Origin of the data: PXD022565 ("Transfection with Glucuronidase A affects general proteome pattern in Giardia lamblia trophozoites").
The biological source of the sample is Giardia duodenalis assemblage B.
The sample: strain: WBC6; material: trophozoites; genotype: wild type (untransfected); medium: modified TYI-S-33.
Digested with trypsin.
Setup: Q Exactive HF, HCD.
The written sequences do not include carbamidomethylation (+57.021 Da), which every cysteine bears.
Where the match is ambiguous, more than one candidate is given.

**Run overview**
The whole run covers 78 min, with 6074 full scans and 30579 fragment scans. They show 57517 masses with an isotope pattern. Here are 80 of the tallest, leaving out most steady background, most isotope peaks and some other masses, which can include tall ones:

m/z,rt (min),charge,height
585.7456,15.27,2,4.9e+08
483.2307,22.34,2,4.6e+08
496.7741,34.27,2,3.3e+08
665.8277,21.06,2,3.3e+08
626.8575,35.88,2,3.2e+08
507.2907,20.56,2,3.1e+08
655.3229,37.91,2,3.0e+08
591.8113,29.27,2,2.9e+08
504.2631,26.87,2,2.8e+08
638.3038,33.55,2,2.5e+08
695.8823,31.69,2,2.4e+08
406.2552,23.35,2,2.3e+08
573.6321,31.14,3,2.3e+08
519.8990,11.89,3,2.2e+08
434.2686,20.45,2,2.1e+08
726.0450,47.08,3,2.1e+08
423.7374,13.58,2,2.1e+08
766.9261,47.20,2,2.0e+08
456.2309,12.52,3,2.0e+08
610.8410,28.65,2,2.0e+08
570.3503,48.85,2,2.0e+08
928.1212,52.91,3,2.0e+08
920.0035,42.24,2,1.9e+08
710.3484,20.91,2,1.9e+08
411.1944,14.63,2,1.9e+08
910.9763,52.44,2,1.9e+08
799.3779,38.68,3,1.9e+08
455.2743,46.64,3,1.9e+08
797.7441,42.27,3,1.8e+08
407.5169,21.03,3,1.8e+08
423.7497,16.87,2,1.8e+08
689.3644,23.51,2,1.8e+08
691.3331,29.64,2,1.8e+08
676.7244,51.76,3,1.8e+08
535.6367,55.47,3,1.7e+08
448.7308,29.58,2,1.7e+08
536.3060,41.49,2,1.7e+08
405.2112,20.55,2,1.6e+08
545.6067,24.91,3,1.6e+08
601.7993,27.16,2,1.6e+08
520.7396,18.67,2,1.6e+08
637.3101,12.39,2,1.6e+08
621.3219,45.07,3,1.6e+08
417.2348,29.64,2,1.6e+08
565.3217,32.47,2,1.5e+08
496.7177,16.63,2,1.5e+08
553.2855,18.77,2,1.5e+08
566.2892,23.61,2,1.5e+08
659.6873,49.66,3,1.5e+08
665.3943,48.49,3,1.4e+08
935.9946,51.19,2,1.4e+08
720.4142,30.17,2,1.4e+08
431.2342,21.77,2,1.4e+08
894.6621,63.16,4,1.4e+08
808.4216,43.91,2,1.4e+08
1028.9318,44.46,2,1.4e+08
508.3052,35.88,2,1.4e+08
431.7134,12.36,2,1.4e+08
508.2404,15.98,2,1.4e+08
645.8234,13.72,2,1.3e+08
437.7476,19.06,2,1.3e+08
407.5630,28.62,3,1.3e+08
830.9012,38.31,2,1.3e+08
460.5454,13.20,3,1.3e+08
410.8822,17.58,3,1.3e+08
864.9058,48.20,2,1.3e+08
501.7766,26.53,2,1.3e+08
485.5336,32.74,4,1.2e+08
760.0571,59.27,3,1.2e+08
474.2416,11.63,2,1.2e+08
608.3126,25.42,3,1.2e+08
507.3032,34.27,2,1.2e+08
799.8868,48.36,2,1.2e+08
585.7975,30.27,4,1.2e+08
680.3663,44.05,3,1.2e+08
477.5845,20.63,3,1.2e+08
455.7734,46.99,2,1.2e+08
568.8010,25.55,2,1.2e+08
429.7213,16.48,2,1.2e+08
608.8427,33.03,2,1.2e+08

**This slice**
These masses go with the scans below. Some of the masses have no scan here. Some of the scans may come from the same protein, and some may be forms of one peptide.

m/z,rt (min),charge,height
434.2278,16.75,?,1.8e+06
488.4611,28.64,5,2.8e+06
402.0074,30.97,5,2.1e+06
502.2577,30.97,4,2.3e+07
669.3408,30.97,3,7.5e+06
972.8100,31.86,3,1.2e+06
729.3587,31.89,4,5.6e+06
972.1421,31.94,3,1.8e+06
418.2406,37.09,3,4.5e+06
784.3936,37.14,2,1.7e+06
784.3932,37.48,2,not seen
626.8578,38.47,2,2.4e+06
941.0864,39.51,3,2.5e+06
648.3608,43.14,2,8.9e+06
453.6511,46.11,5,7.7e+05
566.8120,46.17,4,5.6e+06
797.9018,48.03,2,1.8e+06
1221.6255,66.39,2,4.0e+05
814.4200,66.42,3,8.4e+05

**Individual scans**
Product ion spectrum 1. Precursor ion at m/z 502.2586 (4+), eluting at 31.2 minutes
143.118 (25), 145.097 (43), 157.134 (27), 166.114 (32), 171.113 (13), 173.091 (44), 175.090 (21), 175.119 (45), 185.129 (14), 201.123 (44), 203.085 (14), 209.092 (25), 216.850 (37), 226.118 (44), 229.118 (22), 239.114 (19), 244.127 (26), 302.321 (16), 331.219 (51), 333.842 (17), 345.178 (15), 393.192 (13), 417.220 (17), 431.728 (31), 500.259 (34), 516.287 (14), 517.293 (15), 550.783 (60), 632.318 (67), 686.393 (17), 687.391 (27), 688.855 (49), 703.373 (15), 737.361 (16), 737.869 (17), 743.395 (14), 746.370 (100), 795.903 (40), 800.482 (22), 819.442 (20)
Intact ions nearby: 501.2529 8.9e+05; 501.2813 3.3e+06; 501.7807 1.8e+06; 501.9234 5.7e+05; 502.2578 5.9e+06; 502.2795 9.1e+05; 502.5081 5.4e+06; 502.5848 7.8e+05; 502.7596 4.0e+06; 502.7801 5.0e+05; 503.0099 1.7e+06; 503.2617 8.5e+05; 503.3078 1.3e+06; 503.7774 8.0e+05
First choice: DKTAVDLYTHTFAPDRR (0.99)
Peak assignments:
143.118,AV-CO internal
166.114,y2++
171.113,AV internal
173.091,b3++
175.119,y1
201.123,DL-CO internal
226.118,b2-H2O
229.118,DL internal
239.114,TH internal
244.127,b2
331.219,y2
333.842,y8+++
345.178,b3
431.728,y7++
500.259,y8++
550.783,y9++
632.318,y10++
688.855,y11++
737.361,y12-H2O++
737.869,y12-H2O++ isotope
743.395,b7
746.370,y12++
795.903,y13++

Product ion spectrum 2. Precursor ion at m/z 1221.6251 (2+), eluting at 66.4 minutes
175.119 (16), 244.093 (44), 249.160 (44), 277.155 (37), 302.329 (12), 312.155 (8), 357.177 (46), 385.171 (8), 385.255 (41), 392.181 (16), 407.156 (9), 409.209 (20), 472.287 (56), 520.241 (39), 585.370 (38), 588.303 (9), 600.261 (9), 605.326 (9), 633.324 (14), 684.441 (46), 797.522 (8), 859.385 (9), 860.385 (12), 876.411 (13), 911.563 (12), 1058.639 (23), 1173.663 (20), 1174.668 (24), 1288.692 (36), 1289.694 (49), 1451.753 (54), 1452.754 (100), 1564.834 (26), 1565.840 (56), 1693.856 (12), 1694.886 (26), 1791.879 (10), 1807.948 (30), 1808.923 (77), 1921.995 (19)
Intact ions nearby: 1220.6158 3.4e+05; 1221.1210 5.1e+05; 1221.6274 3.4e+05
First choice: YIDQINELYDDFNIVLSPLR selected as M+2 (0.95)
Peak assignments:
175.119,y1
244.093,DQ internal
249.160,a2
277.155,b2
357.177,IDQ internal
385.255,y3
392.181,b3
472.287,y4
520.241,b4
585.370,y5
605.326,a5
633.324,b5
684.441,y6
797.522,y7
859.385,b7-NH3
860.385,b7-NH3 isotope
876.411,b7
911.563,y8
1058.639,y9
1173.663,y10
1174.668,y10 isotope
1288.692,y11
1289.694,y11 isotope
1451.753,y12
1452.754,y12 isotope
1564.834,y13
1565.840,y13 isotope

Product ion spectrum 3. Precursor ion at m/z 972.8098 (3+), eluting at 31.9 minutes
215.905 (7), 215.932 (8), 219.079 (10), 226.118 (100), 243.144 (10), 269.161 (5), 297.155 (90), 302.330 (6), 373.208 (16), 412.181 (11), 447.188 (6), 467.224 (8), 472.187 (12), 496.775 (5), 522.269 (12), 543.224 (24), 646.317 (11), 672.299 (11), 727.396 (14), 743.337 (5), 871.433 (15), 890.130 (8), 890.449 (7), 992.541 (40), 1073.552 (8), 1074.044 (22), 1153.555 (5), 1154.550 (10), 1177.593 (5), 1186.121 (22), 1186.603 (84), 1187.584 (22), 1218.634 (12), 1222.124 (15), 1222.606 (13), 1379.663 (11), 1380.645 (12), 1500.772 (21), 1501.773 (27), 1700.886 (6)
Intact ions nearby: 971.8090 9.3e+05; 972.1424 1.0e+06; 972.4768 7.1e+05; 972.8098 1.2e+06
First choice: DMPQAPGAPSFDAKPAN[Deamidated]PEPPAPKEPEK selected as M+2 (0.50); DMPQAPGAPSFDAKPANPEPPAPKEPEK selected as M+3 (0.35)
Peak assignments (best match):
219.079,a2
226.118,APG internal
297.155,PQA internal
373.208,y3
447.188,PSFD internal
472.187,b4
496.775,y9++
522.269,PQAPGA internal
543.224,b5
646.317,PSFDAK internal
727.396,y6
992.541,y9
1074.044,y20++
1177.593,y23-H2O++
1186.603,y23++
1218.634,y11
1222.124,y24++
1501.773,y14
1700.886,y16

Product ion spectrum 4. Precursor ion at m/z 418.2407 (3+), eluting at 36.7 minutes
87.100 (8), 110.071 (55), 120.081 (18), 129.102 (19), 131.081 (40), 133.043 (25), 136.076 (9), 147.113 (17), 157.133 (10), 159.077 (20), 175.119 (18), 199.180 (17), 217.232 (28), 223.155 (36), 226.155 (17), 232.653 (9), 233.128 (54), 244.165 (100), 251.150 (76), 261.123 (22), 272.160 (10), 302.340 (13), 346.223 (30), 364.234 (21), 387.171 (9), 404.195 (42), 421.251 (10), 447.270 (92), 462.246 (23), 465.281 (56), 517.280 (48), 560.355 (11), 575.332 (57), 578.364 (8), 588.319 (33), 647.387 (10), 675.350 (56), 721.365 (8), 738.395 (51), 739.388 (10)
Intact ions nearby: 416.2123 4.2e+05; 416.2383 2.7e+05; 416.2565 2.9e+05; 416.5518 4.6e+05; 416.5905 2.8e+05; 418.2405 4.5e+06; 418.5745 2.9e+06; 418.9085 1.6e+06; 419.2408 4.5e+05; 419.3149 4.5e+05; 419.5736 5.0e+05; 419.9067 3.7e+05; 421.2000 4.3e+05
First choice: HLLTISALCPK (0.99)
Peak assignments:
110.071,imm. H
129.102,y1-H2O
131.081,SA-CO internal
133.043,imm. C(cam)
147.113,y1
159.077,SA internal
223.155,a2
226.155,y2-H2O
244.165,y2
251.150,b2
272.160,ISA internal
346.223,b3-H2O
364.234,b3
387.171,y3-NH3
404.195,y3
447.270,b4-H2O
465.281,b4
517.280,y4
560.355,b5-H2O
578.364,b5
588.319,y5
647.387,b6-H2O
675.350,y6

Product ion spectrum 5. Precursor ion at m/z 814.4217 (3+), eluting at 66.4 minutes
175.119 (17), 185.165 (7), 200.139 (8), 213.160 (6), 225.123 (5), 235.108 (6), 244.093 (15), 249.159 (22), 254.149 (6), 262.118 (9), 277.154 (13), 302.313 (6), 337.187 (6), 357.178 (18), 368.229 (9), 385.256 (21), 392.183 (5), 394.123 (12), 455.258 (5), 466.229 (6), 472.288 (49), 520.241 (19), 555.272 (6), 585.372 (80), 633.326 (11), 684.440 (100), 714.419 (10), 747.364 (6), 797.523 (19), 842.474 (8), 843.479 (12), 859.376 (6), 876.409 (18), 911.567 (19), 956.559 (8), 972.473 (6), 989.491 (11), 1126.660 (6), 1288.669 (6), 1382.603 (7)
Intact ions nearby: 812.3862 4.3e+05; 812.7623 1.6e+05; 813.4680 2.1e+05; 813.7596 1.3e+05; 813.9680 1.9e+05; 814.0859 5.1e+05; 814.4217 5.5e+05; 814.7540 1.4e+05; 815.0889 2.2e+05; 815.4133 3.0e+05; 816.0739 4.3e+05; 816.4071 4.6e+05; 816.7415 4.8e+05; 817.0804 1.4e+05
First choice: YIDQINELYDDFNIVLSPLR selected as M+1 (0.99)
Peak assignments:
175.119,y1
185.165,IV-CO internal
213.160,IV internal
244.093,DQ internal
249.159,a2
262.118,FN internal
277.154,b2
357.178,IDQ internal
368.229,y3-NH3
385.256,y3
392.183,b3
394.123,YDD internal
455.258,y4-NH3
472.288,y4
520.241,b4
585.372,y5
633.326,b5
684.440,y6
747.364,b6
797.523,y7
859.376,b7-NH3
876.409,b7
911.567,y8
972.473,b8-NH3
989.491,b8
1382.603,b11

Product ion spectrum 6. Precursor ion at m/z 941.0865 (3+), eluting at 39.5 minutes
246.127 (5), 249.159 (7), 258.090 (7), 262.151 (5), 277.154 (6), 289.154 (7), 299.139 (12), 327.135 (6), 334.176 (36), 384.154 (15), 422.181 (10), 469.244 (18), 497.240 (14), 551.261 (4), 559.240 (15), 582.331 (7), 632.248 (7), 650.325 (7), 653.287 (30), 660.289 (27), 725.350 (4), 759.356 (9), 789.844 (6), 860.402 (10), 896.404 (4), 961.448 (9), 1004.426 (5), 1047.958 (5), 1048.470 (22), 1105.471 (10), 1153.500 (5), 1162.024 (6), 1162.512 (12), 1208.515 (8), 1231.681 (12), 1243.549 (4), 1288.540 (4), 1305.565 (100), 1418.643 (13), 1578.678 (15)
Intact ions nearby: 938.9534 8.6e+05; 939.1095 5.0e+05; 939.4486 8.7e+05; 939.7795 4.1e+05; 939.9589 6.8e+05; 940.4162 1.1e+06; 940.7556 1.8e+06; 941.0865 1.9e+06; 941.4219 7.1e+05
First choice: LGYYLDSTDNVCLPCSTTVTHCSR selected as M+2 (0.99)
Peak assignments:
249.159,YL-CO internal
258.090,PC internal
262.151,y2
277.154,YL internal
299.139,YY-CO internal
327.135,YY internal
334.176,b3
384.154,GYY internal
422.181,y3
469.244,a4
497.240,b4
559.240,y4
653.287,y11++
660.289,y5
725.350,b6
759.356,y6
789.844,y13++
860.402,y7
896.404,y15++
961.448,y8
1004.426,y17++
1047.958,y18++
1048.470,y9
1105.471,y19++
1153.500,y20-NH3++
1162.024,y20++
1208.515,y10
1243.549,y21++
1288.540,y11-NH3
1305.565,y11
1418.643,y12
1578.678,y13

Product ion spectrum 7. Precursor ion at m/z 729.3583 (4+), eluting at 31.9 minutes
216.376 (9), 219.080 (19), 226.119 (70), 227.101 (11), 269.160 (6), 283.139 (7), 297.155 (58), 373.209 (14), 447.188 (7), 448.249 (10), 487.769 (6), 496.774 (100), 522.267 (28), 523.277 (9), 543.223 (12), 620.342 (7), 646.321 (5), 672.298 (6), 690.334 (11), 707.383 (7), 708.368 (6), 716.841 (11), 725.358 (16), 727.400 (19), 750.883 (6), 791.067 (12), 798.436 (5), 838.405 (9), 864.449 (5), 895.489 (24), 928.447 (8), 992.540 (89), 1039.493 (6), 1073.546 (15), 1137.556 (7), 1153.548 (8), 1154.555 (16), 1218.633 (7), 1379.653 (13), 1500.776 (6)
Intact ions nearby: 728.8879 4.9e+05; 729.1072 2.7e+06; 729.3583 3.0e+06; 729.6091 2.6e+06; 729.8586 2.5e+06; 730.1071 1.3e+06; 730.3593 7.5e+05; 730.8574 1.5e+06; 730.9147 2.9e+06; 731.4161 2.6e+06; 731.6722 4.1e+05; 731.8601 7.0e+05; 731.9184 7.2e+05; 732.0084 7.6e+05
First choice: DMPQAPGAPSFDAKPANPEPPAPKEPEK selected as M+1 (0.90)
Peak assignments:
219.080,a2
226.119,PQ internal
227.101,PE internal
283.139,PAN internal
297.155,PQA internal
373.209,y3
447.188,PSFD internal
448.249,y8++
487.769,y9-H2O++
496.774,y9++
522.267,PQAPGA internal
543.223,b5
620.342,PPAPKE internal
646.321,PSFDAK internal
727.400,y6
750.883,y14++
791.067,y23+++
798.436,y7
895.489,y8
992.540,y9
1073.546,y20++
1218.633,y11
1500.776,y14

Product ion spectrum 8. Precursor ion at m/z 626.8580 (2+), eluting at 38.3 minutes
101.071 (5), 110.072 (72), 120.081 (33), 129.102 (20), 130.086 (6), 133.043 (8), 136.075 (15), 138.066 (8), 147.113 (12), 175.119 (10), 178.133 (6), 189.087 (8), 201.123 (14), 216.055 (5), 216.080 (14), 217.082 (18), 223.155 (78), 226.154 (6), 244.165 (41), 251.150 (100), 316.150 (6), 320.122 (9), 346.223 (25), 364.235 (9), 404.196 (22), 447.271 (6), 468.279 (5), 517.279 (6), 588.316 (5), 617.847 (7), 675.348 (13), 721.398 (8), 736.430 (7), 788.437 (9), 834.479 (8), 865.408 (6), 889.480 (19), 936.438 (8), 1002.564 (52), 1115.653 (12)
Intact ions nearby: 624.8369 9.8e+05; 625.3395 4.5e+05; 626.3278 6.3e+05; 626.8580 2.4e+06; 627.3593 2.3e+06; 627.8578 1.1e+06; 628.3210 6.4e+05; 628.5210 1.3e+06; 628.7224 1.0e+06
The same neutral mass as scan 4, in a different charge state, but 2 min later. The peaks in common include that scan's b2, b3, y1, y2, y3, y4, y5 and y6.
First choice: HLLTISALCPK (0.99)
Peak assignments:
110.072,imm. H
129.102,y1-H2O
130.086,y1-NH3
133.043,imm. C(cam)
147.113,y1
201.123,IS internal
223.155,a2
226.154,y2-H2O
244.165,y2
251.150,b2
346.223,b3-H2O
364.235,b3
404.196,y3
447.271,b4-H2O
517.279,y4
588.316,y5
617.847,precursor-H2O++
675.348,y6
736.430,b7
788.437,y7
889.480,y8
1002.564,y9
1115.653,y10

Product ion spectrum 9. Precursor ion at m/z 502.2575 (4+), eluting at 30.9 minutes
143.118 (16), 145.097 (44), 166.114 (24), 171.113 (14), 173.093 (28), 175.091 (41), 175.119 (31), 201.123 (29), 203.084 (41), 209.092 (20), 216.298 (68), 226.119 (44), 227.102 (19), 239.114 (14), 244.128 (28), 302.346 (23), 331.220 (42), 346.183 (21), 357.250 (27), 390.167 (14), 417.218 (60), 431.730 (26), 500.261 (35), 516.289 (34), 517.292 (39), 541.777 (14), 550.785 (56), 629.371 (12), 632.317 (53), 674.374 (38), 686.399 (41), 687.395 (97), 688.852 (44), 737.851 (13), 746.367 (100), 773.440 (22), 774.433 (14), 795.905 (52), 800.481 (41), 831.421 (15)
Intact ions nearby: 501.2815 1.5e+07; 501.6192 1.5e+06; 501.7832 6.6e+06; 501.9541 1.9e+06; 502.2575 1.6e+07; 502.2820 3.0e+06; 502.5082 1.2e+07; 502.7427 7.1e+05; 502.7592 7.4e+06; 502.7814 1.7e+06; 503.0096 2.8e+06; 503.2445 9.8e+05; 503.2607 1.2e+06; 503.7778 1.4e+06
Same precursor as scan 1 and at about the same time. The peaks in common include scan 1's y2++, y7++, y8++, y9++, y10++, y11++, y12++ and y13++.
First choice: DKTAVDLYTHTFAPDRR (0.99)
Peak assignments:
143.118,AV-CO internal
166.114,y2++
171.113,AV internal
173.093,b3++
175.119,y1
226.119,b2-H2O
227.102,b2-NH3
239.114,TH internal
244.128,b2
331.220,y2
431.730,y7++
500.261,y8++
541.777,y9-H2O++
550.785,y9++
632.317,y10++
688.852,y11++
737.851,y12-NH3++
746.367,y12++
795.905,y13++
831.421,y14++
Probably co-isolated: AMIGLVAGGGR/2 at m/z 501.28, with b2 203.084, y4 346.183, y5 417.218, y6 516.289, y7 629.371, y8 686.399

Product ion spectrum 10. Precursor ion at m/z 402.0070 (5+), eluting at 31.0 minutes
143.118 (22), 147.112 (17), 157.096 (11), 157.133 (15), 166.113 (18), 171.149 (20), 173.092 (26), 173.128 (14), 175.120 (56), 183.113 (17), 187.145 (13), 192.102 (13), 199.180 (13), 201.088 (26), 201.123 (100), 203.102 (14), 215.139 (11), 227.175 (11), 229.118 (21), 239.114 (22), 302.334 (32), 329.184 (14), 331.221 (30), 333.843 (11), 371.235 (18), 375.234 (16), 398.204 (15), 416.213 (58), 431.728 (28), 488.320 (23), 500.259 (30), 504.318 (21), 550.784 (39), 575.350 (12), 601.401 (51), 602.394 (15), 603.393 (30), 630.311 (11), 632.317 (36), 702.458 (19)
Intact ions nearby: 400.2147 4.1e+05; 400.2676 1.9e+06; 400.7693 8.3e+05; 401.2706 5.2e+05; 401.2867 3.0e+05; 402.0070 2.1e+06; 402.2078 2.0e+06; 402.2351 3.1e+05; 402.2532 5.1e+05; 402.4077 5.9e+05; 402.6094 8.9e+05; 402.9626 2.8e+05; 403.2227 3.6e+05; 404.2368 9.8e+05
Same neutral mass as scan 9, at another charge and at about the same time. Shared peaks include that scan's b3++, y1, y2, y2++, y7++, y8++, y9++ and y10++.
First choice: DKTAVDLYTHTFAPDRR (0.99)
Peak assignments:
166.113,y2++
173.092,b3++
175.120,y1
331.221,y2
333.843,y8+++
398.204,b4-H2O
416.213,b4
431.728,y7++
500.259,y8++
550.784,y9++
630.311,b6
632.317,y10++

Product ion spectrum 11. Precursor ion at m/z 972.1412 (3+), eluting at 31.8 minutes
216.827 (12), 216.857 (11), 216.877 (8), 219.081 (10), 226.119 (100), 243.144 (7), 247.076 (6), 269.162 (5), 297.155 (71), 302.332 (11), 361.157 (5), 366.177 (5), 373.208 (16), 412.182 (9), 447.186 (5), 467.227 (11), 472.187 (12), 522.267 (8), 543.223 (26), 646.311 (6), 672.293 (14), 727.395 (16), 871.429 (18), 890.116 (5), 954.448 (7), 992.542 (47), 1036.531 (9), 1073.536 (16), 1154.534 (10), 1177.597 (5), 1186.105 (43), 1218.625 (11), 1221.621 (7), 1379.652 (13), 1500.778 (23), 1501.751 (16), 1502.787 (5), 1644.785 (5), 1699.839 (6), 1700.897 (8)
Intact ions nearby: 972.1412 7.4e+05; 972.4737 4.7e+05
First choice: DMPQAPGAPSFDAKPANPEPPAPKEPEK selected as M+1 (0.90)
Peak assignments:
219.081,a2
226.119,APG internal
247.076,b2
297.155,PQA internal
373.208,y3
412.182,ANPE internal
447.186,PSFD internal
472.187,b4
522.267,PQAPGA internal
543.223,b5
727.395,y6
992.542,y9
1073.536,y20++
1177.597,y23-NH3++
1186.105,y23++
1218.625,y11
1221.621,y24++
1500.778,y14

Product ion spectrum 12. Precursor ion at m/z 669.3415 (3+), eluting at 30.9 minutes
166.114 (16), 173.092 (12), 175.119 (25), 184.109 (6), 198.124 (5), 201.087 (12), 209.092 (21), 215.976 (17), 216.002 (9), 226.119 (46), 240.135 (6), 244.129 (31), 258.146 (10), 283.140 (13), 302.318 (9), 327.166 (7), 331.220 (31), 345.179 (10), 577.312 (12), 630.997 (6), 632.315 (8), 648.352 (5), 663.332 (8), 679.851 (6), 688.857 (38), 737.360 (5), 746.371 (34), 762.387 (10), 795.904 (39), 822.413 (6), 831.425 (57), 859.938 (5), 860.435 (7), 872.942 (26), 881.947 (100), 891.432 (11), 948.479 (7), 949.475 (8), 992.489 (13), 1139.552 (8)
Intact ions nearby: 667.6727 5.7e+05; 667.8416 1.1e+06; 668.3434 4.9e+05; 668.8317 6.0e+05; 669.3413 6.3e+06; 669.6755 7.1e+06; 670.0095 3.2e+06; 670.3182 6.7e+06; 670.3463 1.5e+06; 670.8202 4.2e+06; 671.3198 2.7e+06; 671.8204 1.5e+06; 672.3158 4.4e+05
Same neutral mass as scan 9, at another charge and at about the same time. The peaks in common include scan 9's y1, y2, y2++, y10++, y11++, y12++, y13++ and y14++.
First choice: DKTAVDLYTHTFAPDRR (0.99)
Peak assignments:
166.114,y2++
173.092,b3++
175.119,y1
226.119,b2-H2O
244.129,b2
258.146,b5++
327.166,b3-H2O
331.220,y2
345.179,b3
630.997,y16+++
632.315,y10++
663.332,precursor-H2O+++
679.851,y11-H2O++
688.857,y11++
737.360,y12-H2O++
746.371,y12++
795.904,y13++
822.413,y14-H2O++
831.425,y14++
872.942,y15-H2O++
881.947,y15++
Probably co-isolated: AEFTENAGMLTR/2 at m/z 670.32, with b2 201.087, y5 577.312, y6 648.352, y8 891.432, y9 992.489, y10 1139.552

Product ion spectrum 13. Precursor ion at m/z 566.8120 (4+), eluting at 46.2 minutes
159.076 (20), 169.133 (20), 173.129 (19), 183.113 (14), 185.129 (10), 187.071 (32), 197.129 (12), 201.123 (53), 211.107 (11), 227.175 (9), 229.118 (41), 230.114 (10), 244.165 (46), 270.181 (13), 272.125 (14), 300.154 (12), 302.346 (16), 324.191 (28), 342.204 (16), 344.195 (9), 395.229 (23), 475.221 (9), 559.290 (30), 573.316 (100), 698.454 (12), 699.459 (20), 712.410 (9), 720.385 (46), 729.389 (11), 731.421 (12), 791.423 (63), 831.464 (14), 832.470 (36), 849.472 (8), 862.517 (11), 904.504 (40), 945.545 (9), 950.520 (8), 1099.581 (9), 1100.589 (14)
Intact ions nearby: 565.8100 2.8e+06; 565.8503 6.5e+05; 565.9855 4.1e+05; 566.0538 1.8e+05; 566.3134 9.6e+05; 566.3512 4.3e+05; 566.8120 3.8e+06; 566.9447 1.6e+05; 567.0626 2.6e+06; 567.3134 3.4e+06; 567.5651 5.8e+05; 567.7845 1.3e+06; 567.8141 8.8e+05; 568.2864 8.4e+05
First choice: KMIDAIGEPVFLTHFPAHLK (0.90)
Peak assignments:
559.290,b5
712.410,y6
729.389,b7
849.472,y7
950.520,y8

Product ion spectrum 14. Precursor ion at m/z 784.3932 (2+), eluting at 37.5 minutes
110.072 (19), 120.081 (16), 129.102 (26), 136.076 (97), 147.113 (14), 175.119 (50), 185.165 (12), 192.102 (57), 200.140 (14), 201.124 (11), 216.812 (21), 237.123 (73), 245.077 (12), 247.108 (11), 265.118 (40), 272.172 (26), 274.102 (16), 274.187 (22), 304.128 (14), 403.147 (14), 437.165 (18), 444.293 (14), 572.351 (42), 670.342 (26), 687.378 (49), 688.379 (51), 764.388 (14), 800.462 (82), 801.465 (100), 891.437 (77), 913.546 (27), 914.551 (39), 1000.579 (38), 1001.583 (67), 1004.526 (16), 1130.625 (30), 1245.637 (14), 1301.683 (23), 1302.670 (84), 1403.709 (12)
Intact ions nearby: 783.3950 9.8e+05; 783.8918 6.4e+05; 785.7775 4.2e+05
First choice: ASLEYLPTVSTACR (0.60)
Source protein: Uncharacterized protein (QR46_0574, A0A132NZ80), if the peptide is right
Peak assignments:
136.076,imm. Y
175.119,y1
891.437,y8
1004.526,y9
Probably co-isolated: YTGDESILDQAVVR/2 at m/z 783.40, with b2 265.118, y2 274.187, b4 437.165, y4 444.293, y5 572.351, y6 687.378, y7 800.462, y8 913.546, y9 1000.579

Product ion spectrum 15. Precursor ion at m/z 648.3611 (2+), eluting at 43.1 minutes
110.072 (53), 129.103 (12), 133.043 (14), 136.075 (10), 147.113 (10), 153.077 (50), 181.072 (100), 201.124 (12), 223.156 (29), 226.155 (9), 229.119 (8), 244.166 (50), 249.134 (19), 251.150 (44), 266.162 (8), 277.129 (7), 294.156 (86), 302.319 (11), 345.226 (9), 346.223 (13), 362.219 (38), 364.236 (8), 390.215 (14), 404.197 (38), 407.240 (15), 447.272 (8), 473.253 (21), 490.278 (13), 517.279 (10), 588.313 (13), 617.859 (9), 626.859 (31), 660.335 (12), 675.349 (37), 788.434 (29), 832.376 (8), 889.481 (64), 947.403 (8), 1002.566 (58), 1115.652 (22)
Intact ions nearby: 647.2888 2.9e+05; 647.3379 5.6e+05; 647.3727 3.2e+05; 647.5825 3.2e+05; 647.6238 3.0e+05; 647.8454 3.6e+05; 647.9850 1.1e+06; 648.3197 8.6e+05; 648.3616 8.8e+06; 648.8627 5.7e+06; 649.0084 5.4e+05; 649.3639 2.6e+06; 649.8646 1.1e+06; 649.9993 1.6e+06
Relative to scan 8, the neutral mass is about 43.01 Da heavier. The peaks in common include scan 8's y3, y4, y5, y6, y7, y8, y9 and y10. Moved by the same mass: that scan's b2 to 294.156, b3 to 407.240.
First choice: [Carbamyl]-HLLTISALCPK (0.90)
Peak assignments:
110.072,imm. H
129.103,y1-H2O
133.043,imm. C(cam)
147.113,y1
153.077,a1
181.072,b1
201.124,IS internal
226.155,y2-H2O
244.166,y2
266.162,a2
294.156,b2
404.197,y3
407.240,b3
490.278,b4-H2O
517.279,y4
588.313,y5
675.349,y6
788.434,y7
889.481,y8
1002.566,y9
1115.652,y10

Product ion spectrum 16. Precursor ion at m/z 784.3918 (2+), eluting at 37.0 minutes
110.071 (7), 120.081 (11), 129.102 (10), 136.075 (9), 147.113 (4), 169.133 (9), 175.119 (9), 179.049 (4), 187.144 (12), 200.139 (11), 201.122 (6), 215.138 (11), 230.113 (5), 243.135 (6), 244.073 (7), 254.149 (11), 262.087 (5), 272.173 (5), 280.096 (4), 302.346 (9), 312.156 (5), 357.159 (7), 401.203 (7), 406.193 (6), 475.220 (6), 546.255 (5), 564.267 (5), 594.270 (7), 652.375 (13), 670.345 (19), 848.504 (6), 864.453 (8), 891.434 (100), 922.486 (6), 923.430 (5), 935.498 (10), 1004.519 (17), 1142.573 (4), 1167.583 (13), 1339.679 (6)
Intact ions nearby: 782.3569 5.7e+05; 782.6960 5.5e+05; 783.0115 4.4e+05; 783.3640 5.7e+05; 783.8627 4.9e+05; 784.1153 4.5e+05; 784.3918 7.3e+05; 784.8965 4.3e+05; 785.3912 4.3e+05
First choice: ASLEYLPTVSTACR (0.90)
Source protein: Uncharacterized protein (QR46_0574, A0A132NZ80)
Peak assignments:
136.075,imm. Y
175.119,y1
201.122,SL internal
215.138,LE-CO internal
243.135,LE internal
254.149,b3-H2O
401.203,b4
546.255,b5-H2O
564.267,b5
594.270,y5
891.434,y8
1004.519,y9
1167.583,y10

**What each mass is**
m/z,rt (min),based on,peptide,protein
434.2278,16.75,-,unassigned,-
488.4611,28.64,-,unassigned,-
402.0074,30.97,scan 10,DKTAVDLYTHTFAPDRR,-
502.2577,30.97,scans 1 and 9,DKTAVDLYTHTFAPDRR,-
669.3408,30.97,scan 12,DKTAVDLYTHTFAPDRR,-
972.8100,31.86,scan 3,DMPQAPGAPSFDAKPAN[Deamidated]PEPPAPKEPEK selected as M+2 (uncertain),-
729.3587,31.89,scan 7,DMPQAPGAPSFDAKPANPEPPAPKEPEK selected as M+1,-
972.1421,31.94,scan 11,DMPQAPGAPSFDAKPANPEPPAPKEPEK selected as M+1,-
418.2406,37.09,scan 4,HLLTISALCPK,-
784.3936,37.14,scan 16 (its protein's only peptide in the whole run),ASLEYLPTVSTACR,Uncharacterized protein (A0A132NZ80) (rests on one peptide)
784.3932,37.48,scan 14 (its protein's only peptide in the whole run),ASLEYLPTVSTACR (uncertain),"Uncharacterized protein (A0A132NZ80), if the peptide is right (rests on one peptide)"
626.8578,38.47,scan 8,HLLTISALCPK,-
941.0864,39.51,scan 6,LGYYLDSTDNVCLPCSTTVTHCSR selected as M+2,-
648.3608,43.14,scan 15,[Carbamyl]-HLLTISALCPK,-
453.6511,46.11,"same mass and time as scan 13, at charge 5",KMIDAIGEPVFLTHFPAHLK,-
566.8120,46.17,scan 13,KMIDAIGEPVFLTHFPAHLK,-
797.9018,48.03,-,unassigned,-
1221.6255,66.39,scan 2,YIDQINELYDDFNIVLSPLR selected as M+2,-
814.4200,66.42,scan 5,YIDQINELYDDFNIVLSPLR selected as M+1,-